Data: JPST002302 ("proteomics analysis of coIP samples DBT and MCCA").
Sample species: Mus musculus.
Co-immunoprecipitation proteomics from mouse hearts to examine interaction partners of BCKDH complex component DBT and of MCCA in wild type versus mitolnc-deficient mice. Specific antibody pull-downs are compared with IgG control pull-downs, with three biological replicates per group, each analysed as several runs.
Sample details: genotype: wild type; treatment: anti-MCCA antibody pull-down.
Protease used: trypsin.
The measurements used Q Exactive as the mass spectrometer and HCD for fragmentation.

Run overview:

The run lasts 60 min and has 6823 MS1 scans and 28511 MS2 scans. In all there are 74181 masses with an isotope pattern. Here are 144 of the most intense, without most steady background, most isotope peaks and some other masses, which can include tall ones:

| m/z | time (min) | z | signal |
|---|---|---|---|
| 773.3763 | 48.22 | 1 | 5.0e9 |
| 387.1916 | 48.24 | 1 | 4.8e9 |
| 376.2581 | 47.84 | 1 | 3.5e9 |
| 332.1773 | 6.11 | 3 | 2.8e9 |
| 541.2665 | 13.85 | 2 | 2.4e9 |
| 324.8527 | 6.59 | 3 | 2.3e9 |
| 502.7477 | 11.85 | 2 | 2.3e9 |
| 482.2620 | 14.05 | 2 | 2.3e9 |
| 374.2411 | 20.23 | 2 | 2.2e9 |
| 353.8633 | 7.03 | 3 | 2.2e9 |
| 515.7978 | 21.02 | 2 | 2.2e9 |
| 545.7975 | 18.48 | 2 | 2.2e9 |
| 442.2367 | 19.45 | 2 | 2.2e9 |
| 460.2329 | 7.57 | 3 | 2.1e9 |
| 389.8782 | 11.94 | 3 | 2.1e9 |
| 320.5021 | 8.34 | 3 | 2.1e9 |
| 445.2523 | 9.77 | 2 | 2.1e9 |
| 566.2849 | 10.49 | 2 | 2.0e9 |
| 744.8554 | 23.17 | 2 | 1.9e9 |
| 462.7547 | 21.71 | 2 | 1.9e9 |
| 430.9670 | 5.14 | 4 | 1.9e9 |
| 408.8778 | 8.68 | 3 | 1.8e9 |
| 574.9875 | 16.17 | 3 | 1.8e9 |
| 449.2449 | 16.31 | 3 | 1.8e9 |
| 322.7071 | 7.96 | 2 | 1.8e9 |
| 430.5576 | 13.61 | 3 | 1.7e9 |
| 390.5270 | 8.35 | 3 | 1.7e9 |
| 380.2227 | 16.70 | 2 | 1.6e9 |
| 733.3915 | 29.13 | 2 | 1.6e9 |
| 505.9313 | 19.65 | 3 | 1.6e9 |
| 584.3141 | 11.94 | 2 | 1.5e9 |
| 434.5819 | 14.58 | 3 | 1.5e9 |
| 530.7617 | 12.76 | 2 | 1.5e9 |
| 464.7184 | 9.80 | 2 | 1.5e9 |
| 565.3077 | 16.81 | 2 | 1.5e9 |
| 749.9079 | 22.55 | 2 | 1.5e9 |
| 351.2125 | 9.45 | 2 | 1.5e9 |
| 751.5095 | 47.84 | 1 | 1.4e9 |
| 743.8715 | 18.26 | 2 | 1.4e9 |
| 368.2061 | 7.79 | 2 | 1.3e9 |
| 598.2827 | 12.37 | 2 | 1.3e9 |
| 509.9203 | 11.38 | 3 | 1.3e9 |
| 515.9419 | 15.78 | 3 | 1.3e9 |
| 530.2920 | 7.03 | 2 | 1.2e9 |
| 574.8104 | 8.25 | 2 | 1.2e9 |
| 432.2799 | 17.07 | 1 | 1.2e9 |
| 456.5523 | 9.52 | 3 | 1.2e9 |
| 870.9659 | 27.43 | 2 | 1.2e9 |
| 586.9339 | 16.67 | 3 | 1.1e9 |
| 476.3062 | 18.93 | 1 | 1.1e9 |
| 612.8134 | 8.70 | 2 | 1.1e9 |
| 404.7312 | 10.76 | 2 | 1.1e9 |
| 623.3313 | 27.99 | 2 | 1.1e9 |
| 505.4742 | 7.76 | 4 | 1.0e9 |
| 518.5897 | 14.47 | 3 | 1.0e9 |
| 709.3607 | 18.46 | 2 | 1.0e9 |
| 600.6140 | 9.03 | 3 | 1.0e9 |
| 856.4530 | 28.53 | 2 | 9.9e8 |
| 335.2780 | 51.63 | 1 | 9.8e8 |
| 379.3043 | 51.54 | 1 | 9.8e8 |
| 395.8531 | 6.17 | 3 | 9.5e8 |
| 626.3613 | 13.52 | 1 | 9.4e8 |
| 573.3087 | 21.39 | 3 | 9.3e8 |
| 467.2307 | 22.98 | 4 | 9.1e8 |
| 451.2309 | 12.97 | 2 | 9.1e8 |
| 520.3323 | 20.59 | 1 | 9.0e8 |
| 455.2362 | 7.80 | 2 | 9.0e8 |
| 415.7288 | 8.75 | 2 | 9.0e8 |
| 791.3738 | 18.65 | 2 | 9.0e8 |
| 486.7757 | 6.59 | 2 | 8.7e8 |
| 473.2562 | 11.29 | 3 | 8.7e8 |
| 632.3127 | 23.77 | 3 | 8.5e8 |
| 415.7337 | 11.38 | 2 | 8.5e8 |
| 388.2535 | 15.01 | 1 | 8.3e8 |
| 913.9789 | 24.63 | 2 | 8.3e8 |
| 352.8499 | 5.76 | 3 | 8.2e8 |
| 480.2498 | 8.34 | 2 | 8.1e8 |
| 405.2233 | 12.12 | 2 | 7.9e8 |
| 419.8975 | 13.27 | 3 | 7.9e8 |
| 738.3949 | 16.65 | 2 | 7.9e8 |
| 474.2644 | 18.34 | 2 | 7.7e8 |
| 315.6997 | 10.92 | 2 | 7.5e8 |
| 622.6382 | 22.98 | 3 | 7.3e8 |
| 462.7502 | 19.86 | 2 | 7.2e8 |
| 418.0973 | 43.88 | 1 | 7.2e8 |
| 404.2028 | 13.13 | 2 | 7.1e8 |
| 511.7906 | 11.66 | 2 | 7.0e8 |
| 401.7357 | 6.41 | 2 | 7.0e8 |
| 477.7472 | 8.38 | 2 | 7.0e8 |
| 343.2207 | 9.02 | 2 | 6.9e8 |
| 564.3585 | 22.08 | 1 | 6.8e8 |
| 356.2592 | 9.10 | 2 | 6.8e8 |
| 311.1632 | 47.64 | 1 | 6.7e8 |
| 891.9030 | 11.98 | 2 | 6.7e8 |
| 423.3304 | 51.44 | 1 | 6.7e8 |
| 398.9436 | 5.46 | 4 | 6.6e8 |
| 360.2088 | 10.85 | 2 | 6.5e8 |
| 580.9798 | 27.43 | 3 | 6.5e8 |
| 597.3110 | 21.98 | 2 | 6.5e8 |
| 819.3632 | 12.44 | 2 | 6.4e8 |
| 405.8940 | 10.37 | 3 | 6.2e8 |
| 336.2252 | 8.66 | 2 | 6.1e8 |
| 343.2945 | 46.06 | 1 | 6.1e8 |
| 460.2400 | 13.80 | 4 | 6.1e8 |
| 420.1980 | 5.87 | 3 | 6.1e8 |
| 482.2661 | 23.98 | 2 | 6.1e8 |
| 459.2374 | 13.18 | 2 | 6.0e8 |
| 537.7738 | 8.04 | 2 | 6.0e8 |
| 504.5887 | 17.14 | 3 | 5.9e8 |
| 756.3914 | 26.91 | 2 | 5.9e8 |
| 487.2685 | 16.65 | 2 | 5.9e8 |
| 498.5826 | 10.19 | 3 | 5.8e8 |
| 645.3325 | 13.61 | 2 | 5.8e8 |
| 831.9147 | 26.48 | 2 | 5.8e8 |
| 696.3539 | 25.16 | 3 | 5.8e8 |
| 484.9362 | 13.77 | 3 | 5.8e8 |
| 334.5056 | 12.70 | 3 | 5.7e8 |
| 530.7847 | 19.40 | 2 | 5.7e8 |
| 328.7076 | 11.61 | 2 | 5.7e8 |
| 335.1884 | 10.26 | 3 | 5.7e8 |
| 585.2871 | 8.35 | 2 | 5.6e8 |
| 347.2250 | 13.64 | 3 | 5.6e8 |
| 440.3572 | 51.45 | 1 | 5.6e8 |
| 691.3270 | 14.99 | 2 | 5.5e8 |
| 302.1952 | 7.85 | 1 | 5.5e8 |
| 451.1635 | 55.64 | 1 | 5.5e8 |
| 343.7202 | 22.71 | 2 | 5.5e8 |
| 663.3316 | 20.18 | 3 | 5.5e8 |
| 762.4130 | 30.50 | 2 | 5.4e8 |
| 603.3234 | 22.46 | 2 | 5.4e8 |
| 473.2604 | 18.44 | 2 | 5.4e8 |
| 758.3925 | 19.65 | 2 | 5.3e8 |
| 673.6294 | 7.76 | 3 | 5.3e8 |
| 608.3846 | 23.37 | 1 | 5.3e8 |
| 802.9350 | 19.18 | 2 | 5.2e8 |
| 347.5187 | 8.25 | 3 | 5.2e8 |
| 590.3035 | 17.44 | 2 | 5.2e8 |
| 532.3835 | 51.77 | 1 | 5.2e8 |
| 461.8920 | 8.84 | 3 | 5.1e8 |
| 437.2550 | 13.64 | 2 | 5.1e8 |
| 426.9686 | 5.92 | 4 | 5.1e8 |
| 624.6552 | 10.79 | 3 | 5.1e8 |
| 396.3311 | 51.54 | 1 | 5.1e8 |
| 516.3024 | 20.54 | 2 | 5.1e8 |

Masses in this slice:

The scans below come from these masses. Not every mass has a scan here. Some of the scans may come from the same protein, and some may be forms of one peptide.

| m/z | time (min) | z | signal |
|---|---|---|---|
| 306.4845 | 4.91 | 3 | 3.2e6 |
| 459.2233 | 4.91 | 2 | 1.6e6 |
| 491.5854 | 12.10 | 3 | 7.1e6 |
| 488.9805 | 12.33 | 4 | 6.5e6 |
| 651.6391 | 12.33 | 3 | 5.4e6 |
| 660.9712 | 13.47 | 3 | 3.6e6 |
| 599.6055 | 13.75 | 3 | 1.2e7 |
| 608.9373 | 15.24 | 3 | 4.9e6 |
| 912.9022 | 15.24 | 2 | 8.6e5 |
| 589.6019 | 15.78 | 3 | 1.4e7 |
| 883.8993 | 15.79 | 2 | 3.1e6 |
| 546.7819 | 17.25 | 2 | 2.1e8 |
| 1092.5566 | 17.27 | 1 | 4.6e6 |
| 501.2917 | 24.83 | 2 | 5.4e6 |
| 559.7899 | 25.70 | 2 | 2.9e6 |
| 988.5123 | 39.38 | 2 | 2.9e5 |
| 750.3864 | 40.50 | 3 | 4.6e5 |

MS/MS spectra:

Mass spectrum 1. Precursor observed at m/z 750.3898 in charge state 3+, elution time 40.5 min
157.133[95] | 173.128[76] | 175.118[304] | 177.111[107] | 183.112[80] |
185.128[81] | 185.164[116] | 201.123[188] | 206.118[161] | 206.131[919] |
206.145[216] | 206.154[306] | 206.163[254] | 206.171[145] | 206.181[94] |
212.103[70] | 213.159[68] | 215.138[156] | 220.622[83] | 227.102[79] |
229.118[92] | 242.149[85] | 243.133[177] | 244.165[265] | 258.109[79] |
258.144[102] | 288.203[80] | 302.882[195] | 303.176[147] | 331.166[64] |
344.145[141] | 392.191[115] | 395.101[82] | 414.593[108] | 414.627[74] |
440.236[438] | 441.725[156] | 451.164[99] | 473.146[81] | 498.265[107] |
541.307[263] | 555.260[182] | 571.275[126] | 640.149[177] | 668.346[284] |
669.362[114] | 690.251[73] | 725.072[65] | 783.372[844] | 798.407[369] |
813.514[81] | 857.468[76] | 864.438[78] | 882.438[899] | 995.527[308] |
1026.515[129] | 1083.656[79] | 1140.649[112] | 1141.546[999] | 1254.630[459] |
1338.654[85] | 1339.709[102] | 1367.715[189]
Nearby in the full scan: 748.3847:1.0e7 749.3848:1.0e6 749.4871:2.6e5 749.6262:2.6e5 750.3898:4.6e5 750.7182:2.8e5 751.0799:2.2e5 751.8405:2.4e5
Candidate: (+42.01)-TRLQQELDDLLVDLDHQR (70%); else something else (30%)
Source protein: Myosin-9 (Myh9, Q8VDD5), if the peptide is right
Fragment ions: 175.12 y1; 303.18 y2; 440.24 y3; 220.62 y3++; 555.26 y4; 668.35 y5; 783.37 y6; 392.19 y6++; 882.44 y7; 441.73 y7++; 995.53 y8; 498.27 y8++; 1338.65 y11; 541.31 b4; 669.36 b5; 798.41 b6; 1026.52 b8; 1141.55 b9; 571.28 b9++; 1254.63 b10; 1367.72 b11; 864.44 y7-H2O; 1339.71 a11; 185.16 internal-LV-CO; 201.12 internal-LD-CO; 213.16 internal-LV; 215.14 internal-EL-CO; 229.12 internal-LD; 242.15 internal-LQ; 243.13 internal-EL; 258.11 internal-QE; 344.15 internal-LDD

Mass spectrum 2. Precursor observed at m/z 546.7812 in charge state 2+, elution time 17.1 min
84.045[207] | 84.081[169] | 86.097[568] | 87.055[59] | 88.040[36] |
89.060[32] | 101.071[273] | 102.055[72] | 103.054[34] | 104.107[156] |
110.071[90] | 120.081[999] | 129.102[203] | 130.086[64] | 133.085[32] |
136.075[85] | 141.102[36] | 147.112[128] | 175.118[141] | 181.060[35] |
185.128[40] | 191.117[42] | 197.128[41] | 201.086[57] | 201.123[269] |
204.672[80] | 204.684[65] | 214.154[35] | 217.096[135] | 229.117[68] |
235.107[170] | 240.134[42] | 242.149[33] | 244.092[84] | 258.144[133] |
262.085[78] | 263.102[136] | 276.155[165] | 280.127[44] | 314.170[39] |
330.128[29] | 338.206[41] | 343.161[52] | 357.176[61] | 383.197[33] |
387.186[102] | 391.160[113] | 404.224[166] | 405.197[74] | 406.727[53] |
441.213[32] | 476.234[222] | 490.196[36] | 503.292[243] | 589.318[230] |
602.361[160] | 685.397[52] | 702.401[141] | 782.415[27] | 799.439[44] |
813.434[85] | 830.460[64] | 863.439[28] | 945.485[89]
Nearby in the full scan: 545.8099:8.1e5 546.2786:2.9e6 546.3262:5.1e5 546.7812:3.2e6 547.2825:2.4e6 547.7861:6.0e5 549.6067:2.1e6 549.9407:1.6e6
Candidate: FDQLLAEEK (99%)
Source protein: Myosin-9 (Myh9, Q8VDD5) (or a close relative)
Fragment ions: 147.11 y1; 276.16 y2; 405.20 y3; 476.23 y4; 589.32 y5; 702.40 y6; 830.46 y7; 945.49 y8; 263.10 b2; 391.16 b3; 129.10 y1-H2O; 130.09 y1-NH3; 258.14 y2-H2O; 387.19 y3-H2O; 813.43 y7-NH3; 406.73 y7-H2O++; 235.11 a2; 185.13 internal-LA; 201.09 internal-AE; 214.15 internal-QL-CO; 242.15 internal-QL; 244.09 internal-DQ; 314.17 internal-LAE; 330.13 internal-AEE; 357.18 internal-DQL; 84.05 immonium E-H2O; 84.08 immonium K-NH3; 86.10 immonium L/I; 88.04 immonium D; 101.07 immonium Q; 102.06 immonium E; 120.08 immonium F

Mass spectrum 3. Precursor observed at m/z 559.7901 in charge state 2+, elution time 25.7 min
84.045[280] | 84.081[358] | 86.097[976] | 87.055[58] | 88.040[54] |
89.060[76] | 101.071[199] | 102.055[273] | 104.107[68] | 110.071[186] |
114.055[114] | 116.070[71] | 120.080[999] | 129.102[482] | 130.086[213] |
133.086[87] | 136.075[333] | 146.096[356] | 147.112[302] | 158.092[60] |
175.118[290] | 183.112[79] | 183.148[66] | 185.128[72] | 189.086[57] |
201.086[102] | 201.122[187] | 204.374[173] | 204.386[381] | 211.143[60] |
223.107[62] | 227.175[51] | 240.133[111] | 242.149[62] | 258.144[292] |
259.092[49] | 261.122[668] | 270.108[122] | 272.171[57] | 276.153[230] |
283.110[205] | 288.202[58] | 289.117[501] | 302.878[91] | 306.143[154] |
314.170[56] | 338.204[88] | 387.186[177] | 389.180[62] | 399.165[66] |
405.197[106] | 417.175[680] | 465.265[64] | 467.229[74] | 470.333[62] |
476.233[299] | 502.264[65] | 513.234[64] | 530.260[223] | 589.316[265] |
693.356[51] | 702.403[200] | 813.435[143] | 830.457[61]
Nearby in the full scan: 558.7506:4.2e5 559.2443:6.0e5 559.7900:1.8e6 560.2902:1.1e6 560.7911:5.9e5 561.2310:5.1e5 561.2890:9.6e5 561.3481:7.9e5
Against scan 2, the neutral mass is about 26.02 Da heavier. The peaks in common include scan 2's y1, y2, y3, y4, y5, y6 and y7. Shifted by that mass: scan 2's b2 to 289.12, b3 to 417.18.
Candidate: (+26.02)-FDQLLAEEK (85%); else something else (15%)
Source protein: Myosin-9 (Myh9, Q8VDD5) (or a close relative)
Fragment ions: 147.11 y1; 276.15 y2; 405.20 y3; 476.23 y4; 589.32 y5; 702.40 y6; 830.46 y7; 289.12 b2; 417.18 b3; 530.26 b4; 129.10 y1-H2O; 130.09 y1-NH3; 258.14 y2-H2O; 387.19 y3-H2O; 813.44 y7-NH3; 399.17 b3-H2O; 513.23 b4-NH3; 146.10 a1; 261.12 a2; 389.18 a3; 502.26 a4; 185.13 internal-LA; 201.09 internal-AE; 227.18 internal-LL; 242.15 internal-QL; 259.09 internal-EE; 314.17 internal-LAE; 84.05 immonium E-H2O; 84.08 immonium K-NH3; 86.10 immonium L/I; 88.04 immonium D; 101.07 immonium Q; 102.06 immonium E; 120.08 immonium F

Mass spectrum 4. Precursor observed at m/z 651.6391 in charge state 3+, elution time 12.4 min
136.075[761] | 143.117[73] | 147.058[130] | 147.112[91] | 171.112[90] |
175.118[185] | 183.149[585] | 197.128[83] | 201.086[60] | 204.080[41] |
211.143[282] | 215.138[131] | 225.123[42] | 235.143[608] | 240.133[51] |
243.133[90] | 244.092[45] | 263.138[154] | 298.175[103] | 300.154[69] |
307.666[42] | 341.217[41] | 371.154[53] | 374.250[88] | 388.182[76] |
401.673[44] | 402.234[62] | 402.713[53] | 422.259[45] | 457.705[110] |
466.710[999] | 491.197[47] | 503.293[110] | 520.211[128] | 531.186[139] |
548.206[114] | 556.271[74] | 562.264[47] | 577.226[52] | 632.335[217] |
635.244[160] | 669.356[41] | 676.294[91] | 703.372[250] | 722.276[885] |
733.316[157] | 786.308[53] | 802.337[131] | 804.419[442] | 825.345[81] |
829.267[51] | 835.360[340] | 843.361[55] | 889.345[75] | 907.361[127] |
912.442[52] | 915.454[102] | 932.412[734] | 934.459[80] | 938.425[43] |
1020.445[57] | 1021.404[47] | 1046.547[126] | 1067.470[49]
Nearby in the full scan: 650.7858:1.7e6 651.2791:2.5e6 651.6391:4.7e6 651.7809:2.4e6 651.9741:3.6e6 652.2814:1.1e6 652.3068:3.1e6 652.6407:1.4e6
Candidate: KM(+15.99)EDGVGC(+71.04)LETAEEAKR (90%)
Source protein: Myosin-9 (Myh9, Q8VDD5)
Fragment ions: 175.12 y1; 374.25 y3; 503.29 y4; 632.34 y5; 703.37 y6; 804.42 y7; 402.71 y7++; 1046.55 y9; 520.21 b4; 577.23 b5; 676.29 b6; 733.32 b7; 907.36 b8; 1020.45 b9; 307.67 y5-H2O++; 915.45 y8-H2O; 843.36 b8-CH4SO; 889.35 b8-H2O

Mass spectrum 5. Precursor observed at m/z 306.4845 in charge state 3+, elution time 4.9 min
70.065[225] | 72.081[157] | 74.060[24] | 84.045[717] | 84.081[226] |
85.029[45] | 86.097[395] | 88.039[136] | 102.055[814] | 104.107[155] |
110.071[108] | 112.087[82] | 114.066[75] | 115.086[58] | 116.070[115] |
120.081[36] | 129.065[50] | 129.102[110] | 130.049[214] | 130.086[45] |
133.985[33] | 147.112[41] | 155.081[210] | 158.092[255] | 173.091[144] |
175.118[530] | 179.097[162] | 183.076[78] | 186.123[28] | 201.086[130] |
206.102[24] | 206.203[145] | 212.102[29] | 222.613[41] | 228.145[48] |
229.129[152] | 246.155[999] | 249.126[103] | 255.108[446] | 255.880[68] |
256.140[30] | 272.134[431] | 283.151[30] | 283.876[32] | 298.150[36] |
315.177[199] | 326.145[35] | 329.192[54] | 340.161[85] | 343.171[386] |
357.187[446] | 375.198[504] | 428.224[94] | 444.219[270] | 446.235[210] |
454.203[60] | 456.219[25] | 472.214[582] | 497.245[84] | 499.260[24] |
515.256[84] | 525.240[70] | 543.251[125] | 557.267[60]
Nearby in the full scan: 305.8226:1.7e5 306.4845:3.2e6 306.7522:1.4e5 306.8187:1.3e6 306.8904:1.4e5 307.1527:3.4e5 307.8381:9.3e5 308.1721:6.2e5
Candidate: DRAEAEAR (99%)
Source protein: Myosin-9 (Myh9, Q8VDD5) (or a close relative)
Fragment ions: 175.12 y1; 246.16 y2; 375.20 y3; 446.24 y4; 272.13 b2; 343.17 b3; 472.21 b4; 543.25 b5; 158.09 y1-NH3; 228.15 y2-H2O; 229.13 y2-NH3; 357.19 y3-H2O; 179.10 y3-H2O++; 428.22 y4-H2O; 557.27 y5-H2O; 255.11 b2-NH3; 326.15 b3-NH3; 454.20 b4-H2O; 525.24 b5-H2O; 88.04 a1; 315.18 a3; 444.22 a4; 515.26 a5; 173.09 internal-AE-CO; 183.08 internal-AE-H2O; 201.09 internal-AE; 84.05 immonium E-H2O; 102.06 immonium E; 112.09 immonium R-NH3

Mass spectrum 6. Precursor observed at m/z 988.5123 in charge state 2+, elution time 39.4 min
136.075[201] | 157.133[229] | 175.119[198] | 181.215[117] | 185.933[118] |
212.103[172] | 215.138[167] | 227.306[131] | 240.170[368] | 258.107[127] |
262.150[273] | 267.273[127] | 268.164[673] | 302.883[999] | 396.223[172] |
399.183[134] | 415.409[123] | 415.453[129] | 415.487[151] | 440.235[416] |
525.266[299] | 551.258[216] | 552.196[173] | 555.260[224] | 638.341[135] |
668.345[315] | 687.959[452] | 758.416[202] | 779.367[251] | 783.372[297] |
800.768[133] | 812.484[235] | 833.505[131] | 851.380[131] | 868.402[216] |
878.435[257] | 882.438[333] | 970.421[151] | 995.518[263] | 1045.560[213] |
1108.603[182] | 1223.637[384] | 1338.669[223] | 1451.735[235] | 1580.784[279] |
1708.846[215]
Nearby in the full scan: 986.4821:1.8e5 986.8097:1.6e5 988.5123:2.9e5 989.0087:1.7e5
Candidate: (+26.02)-LQQELDDLLVDLDHQR (85%); else something else (15%)
Source protein: Myosin-9 (Myh9, Q8VDD5)
Fragment ions: 175.12 y1; 440.24 y3; 555.26 y4; 668.35 y5; 783.37 y6; 882.44 y7; 995.52 y8; 1108.60 y9; 1223.64 y10; 1338.67 y11; 1451.74 y12; 1580.78 y13; 1708.85 y14; 268.16 b2; 396.22 b3; 525.27 b4; 638.34 b5; 868.40 b7; 851.38 b7-NH3; 240.17 a2; 258.11 internal-QE

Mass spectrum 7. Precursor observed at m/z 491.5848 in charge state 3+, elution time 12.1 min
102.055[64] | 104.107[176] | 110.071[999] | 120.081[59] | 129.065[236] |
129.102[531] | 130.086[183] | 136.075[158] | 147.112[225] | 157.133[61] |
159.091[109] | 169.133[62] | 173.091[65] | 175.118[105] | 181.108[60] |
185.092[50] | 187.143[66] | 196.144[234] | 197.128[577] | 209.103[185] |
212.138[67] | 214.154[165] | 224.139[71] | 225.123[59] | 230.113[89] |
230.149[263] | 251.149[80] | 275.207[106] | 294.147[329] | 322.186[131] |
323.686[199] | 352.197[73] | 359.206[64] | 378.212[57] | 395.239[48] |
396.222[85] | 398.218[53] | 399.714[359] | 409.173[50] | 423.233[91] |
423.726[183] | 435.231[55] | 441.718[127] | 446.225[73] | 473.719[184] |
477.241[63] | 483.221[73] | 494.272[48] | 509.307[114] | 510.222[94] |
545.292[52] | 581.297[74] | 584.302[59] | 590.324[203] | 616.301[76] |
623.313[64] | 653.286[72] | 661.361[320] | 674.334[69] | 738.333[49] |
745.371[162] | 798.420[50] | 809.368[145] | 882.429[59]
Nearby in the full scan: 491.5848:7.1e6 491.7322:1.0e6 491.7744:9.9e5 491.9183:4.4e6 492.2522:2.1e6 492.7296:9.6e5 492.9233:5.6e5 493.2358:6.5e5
Candidate: QIATLHAQ(+0.98)VTDM(+15.99)K (98%)
Source protein: Myosin-9 (Myh9, Q8VDD5)
Fragment ions: 147.11 y1; 294.15 y2; 409.17 y3; 510.22 y4; 738.33 y6; 809.37 y7; 473.72 y8++; 616.30 y11++; 129.10 y1-H2O; 130.09 y1-NH3; 230.15 y2-CH4SO; 446.23 y4-CH4SO; 545.29 y5-CH4SO; 674.33 y6-CH4SO; 745.37 y7-CH4SO; 882.43 y8-CH4SO; 441.72 y8-CH4SO++; 584.30 y11-CH4SO++; 224.14 b2-H2O; 225.12 b2-NH3; 396.22 b4-H2O; 509.31 b5-H2O; 323.69 b6-H2O++; 359.21 b7-H2O++; 423.73 b8-H2O++; 581.30 b11-H2O++; 214.15 a2; 322.19 internal-LHA; 352.20 internal-TLH; 423.23 internal-ATLH; 110.07 immonium H

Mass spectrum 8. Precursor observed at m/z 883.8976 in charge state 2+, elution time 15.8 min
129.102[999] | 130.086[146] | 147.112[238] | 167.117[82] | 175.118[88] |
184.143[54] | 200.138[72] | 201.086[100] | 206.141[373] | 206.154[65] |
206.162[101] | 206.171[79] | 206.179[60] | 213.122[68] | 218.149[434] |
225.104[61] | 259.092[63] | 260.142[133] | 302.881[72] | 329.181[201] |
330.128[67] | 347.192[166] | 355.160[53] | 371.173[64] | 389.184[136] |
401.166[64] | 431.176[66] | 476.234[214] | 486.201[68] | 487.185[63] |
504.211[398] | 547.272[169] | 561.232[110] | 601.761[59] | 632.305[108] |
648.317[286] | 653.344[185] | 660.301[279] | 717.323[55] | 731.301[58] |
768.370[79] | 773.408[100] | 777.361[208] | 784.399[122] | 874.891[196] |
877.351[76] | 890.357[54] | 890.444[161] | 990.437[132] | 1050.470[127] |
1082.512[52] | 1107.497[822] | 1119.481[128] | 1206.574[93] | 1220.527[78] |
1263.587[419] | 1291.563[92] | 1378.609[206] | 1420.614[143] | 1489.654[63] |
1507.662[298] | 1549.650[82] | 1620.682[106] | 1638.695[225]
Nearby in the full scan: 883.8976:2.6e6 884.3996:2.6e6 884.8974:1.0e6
Candidate: KMEDGVGC(+57.02)LETAEEAK (99%)
Source protein: Myosin-9 (Myh9, Q8VDD5)
Fragment ions: 147.11 y1; 218.15 y2; 347.19 y3; 476.23 y4; 547.27 y5; 648.32 y6; 777.36 y7; 890.44 y8; 1050.47 y9; 1107.50 y10; 1206.57 y11; 1263.59 y12; 1378.61 y13; 1507.66 y14; 1638.70 y15; 260.14 b2; 389.18 b3; 504.21 b4; 561.23 b5; 660.30 b6; 717.32 b7; 877.35 b8; 990.44 b9; 1119.48 b10; 1220.53 b11; 1291.56 b12; 1420.61 b13; 1549.65 b14; 1620.68 b15; 129.10 y1-H2O; 130.09 y1-NH3; 200.14 y2-H2O; 329.18 y3-H2O; 1489.65 y14-H2O; 371.17 b3-H2O; 486.20 b4-H2O; 487.19 b4-NH3; 601.76 b11-H2O++; 632.31 a6; 874.89 precursor-H2O++; 201.09 internal-AE; 259.09 internal-EE; 330.13 internal-AEE; 401.17 internal-EDGV; 431.18 internal-ETAE

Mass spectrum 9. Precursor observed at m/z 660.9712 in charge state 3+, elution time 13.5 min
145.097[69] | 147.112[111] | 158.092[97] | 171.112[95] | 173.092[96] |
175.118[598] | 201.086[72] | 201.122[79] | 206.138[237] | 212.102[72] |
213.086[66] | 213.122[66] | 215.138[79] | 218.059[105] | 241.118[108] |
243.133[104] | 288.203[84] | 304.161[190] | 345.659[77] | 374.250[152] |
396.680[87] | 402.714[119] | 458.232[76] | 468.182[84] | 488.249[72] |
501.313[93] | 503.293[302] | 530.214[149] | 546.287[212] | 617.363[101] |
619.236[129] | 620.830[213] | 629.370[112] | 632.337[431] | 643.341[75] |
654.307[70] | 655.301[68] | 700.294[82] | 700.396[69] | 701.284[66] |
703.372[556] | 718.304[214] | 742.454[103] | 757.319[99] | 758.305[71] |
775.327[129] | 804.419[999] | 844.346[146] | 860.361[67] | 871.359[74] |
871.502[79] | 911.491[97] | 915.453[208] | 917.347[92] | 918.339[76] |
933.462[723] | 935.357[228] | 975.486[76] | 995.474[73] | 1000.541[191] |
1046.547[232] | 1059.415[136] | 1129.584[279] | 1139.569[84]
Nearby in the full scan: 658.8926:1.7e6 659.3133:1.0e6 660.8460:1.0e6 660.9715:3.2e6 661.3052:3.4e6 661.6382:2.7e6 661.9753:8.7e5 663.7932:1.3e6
Relative to scan 4, this peptide measures about 28.00 Da heavier. The peaks in common include scan 4's y1, y3, y4, y5, y6, y7, y7++ and y9. Shifted by that mass: that scan's b8 to 935.36.
Candidate: (+42.01)-KM(+15.99)EDGVGC(+57.02)LETAEEAKR (90%)
Source protein: Myosin-9 (Myh9, Q8VDD5)
Fragment ions: 175.12 y1; 374.25 y3; 503.29 y4; 632.34 y5; 703.37 y6; 804.42 y7; 402.71 y7++; 933.46 y8; 1046.55 y9; 171.11 b1; 619.24 b5; 718.30 b6; 775.33 b7; 935.36 b8; 468.18 b8++; 158.09 y1-NH3; 915.45 y8-H2O; 458.23 y8-H2O++; 654.31 b6-CH4SO; 700.29 b6-H2O; 701.28 b6-NH3; 757.32 b7-H2O; 758.31 b7-NH3; 871.36 b8-CH4SO; 917.35 b8-H2O; 918.34 b8-NH3; 145.10 internal-TA-CO; 173.09 internal-TA; 201.09 internal-AE; 215.14 internal-LE-CO; 218.06 internal-GC(+57.02); 243.13 internal-LE

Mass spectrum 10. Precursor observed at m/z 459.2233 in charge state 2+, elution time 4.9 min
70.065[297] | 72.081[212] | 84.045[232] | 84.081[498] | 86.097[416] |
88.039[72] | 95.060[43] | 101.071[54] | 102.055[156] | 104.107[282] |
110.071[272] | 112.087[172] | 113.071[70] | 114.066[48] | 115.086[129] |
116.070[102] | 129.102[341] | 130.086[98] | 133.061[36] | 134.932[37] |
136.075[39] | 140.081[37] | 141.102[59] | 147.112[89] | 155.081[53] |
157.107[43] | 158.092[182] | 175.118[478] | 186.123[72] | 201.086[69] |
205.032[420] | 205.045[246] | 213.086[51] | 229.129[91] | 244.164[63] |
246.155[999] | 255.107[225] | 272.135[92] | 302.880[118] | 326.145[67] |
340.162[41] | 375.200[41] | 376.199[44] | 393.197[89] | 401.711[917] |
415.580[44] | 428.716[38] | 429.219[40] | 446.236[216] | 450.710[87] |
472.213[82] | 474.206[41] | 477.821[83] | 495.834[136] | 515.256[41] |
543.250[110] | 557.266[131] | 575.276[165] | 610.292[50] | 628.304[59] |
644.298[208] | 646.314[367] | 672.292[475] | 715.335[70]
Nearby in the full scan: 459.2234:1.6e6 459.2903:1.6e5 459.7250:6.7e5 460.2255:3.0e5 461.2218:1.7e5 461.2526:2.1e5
Same neutral mass as scan 5, at another charge and at about the same time. Shared peaks include scan 5's b2, b4, b5, y1, y2, y3 and y4.
Candidate: DRAEAEAR (99%)
Source protein: Myosin-9 (Myh9, Q8VDD5) (or a close relative)
Fragment ions: 175.12 y1; 246.16 y2; 375.20 y3; 446.24 y4; 575.28 y5; 646.31 y6; 401.71 y7++; 272.14 b2; 472.21 b4; 543.25 b5; 672.29 b6; 157.11 y1-H2O; 158.09 y1-NH3; 229.13 y2-NH3; 557.27 y5-H2O; 628.30 y6-H2O; 393.20 y7-NH3++; 255.11 b2-NH3; 326.15 b3-NH3; 88.04 a1; 515.26 a5; 644.30 a6; 450.71 precursor-NH3++; 201.09 internal-AE; 84.05 immonium E-H2O; 102.06 immonium E; 112.09 immonium R-NH3

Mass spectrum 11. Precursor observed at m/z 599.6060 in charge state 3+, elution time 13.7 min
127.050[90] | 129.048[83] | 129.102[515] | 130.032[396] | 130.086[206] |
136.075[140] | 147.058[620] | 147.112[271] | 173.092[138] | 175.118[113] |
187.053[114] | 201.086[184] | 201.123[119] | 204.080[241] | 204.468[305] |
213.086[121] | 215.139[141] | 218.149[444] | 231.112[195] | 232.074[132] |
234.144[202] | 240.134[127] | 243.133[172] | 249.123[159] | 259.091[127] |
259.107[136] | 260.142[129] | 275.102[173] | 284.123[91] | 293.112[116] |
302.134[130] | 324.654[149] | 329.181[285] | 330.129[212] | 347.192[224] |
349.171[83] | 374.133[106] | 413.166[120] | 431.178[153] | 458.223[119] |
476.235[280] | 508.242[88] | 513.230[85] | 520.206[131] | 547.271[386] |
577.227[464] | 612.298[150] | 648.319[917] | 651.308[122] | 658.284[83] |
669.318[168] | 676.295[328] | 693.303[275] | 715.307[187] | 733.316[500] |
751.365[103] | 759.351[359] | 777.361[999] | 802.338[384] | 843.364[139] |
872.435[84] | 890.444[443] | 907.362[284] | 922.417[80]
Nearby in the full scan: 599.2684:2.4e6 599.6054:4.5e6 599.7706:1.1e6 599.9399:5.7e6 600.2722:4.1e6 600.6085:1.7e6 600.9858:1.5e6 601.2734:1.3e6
Against scan 4, the neutral mass is about 156.10 Da lighter. Recurring here: that scan's b4, b5, b6, b7 and b8. Moved by the same mass: scan 4's y3 to 218.15 (y2 here), y4 to 347.19 (y3 here), y5 to 476.24 (y4 here), y6 to 547.27 (y5 here), y7 to 648.32 (y6 here).
Candidate: KM(+15.99)EDGVGC(+71.04)LETAEEAK (90%)
Source protein: Myosin-9 (Myh9, Q8VDD5)
Fragment ions: 147.11 y1; 218.15 y2; 347.19 y3; 476.24 y4; 547.27 y5; 648.32 y6; 777.36 y7; 890.44 y8; 520.21 b4; 577.23 b5; 676.30 b6; 733.32 b7; 907.36 b8; 129.10 y1-H2O; 130.09 y1-NH3; 201.12 y2-NH3; 329.18 y3-H2O; 458.22 y4-H2O; 759.35 y7-H2O; 872.44 y8-H2O; 259.11 b2-NH3; 513.23 b5-CH4SO; 612.30 b6-CH4SO; 658.28 b6-H2O; 669.32 b7-CH4SO; 715.31 b7-H2O; 843.36 b8-CH4SO; 173.09 internal-TA; 201.09 internal-AE; 204.08 internal-GC(+71.04)-CO; 215.14 internal-LE-CO; 232.07 internal-GC(+71.04); 243.13 internal-LE; 259.09 internal-EE; 284.12 internal-ETA-H2O; 302.13 internal-ETA; 330.13 internal-AEE; 431.18 internal-ETAE

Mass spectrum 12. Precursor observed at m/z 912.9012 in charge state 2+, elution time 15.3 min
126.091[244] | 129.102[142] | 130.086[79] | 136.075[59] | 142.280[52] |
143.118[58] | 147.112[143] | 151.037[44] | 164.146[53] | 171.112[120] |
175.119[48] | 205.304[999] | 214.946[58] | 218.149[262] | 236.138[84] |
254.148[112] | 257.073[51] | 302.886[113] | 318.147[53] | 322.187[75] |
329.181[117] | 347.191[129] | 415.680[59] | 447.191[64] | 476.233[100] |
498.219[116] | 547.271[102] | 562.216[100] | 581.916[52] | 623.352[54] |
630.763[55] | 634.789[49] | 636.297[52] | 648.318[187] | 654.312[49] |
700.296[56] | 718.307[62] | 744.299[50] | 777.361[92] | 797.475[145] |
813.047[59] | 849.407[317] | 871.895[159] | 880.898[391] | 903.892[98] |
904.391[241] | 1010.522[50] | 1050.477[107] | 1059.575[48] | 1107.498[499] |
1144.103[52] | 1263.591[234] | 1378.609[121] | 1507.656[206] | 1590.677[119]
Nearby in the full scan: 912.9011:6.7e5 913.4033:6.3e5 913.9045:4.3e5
Against scan 9, the neutral mass is about 156.10 Da lighter. The peaks in common include that scan's b1 and b6. Moved by the same mass: scan 9's y3 to 218.15 (y2 here), y4 to 347.19 (y3 here), y5 to 476.23 (y4 here), y6 to 547.27 (y5 here), y7 to 648.32 (y6 here).
Candidate: (+42.01)-KM(+15.99)EDGVGC(+57.02)LETAEEAK (85%); else something else (15%)
Source protein: Myosin-9 (Myh9, Q8VDD5)
Fragment ions: 147.11 y1; 218.15 y2; 347.19 y3; 476.23 y4; 547.27 y5; 648.32 y6; 777.36 y7; 1050.48 y9; 1107.50 y10; 1263.59 y12; 1378.61 y13; 1507.66 y14; 171.11 b1; 318.15 b2; 447.19 b3; 562.22 b4; 718.31 b6; 129.10 y1-H2O; 130.09 y1-NH3; 329.18 y3-H2O; 254.15 b2-CH4SO; 498.22 b4-CH4SO; 654.31 b6-CH4SO; 700.30 b6-H2O; 630.76 b11-H2O++; 143.12 a1; 880.90 precursor-CH4SO++; 903.89 precursor-H2O++; 904.39 precursor-NH3++

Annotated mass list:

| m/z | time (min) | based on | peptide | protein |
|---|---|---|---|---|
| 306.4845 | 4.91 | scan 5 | DRAEAEAR | Myh9 (or a close relative) |
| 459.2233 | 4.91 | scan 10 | DRAEAEAR | Myh9 (or a close relative) |
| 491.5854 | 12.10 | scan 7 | QIATLHAQ(+0.98)VTDM(+15.99)K | Myh9 |
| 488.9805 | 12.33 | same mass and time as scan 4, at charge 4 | KM(+15.99)EDGVGC(+71.04)LETAEEAKR | Myh9 |
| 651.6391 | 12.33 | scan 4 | KM(+15.99)EDGVGC(+71.04)LETAEEAKR | Myh9 |
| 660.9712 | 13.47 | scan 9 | (+42.01)-KM(+15.99)EDGVGC(+57.02)LETAEEAKR | Myh9 |
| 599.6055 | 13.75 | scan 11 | KM(+15.99)EDGVGC(+71.04)LETAEEAK | Myh9 |
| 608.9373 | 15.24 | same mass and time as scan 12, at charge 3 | (+42.01)-KM(+15.99)EDGVGC(+57.02)LETAEEAK | Myh9 |
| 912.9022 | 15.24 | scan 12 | (+42.01)-KM(+15.99)EDGVGC(+57.02)LETAEEAK | Myh9 |
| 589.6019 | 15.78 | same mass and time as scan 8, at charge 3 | KMEDGVGC(+57.02)LETAEEAK | Myh9 |
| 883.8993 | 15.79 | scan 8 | KMEDGVGC(+57.02)LETAEEAK | Myh9 |
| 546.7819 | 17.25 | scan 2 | FDQLLAEEK | Myh9 (or a close relative) |
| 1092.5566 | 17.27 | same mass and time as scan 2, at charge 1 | FDQLLAEEK | Myh9 (or a close relative) |
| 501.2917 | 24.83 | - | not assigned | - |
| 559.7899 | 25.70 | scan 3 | (+26.02)-FDQLLAEEK | Myh9 (or a close relative) |
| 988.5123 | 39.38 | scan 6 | (+26.02)-LQQELDDLLVDLDHQR | Myh9 |
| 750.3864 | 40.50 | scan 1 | (+42.01)-TRLQQELDDLLVDLDHQR (uncertain) | Myh9, if the peptide is right |

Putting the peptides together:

- Scans 2, 3, 4, 5, 6, 7, 8, 9, 10, 11 and 12: 6 peptides of Myosin-9 (Myh9, Q8VDD5). These scans cover residues 1358-1370, 1372-1388, 1418-1433, 1446-1454 and 1465-1472 of its 1960 residues. 2 of the peptides could also come from a close relative. Scan 1 may belong here too.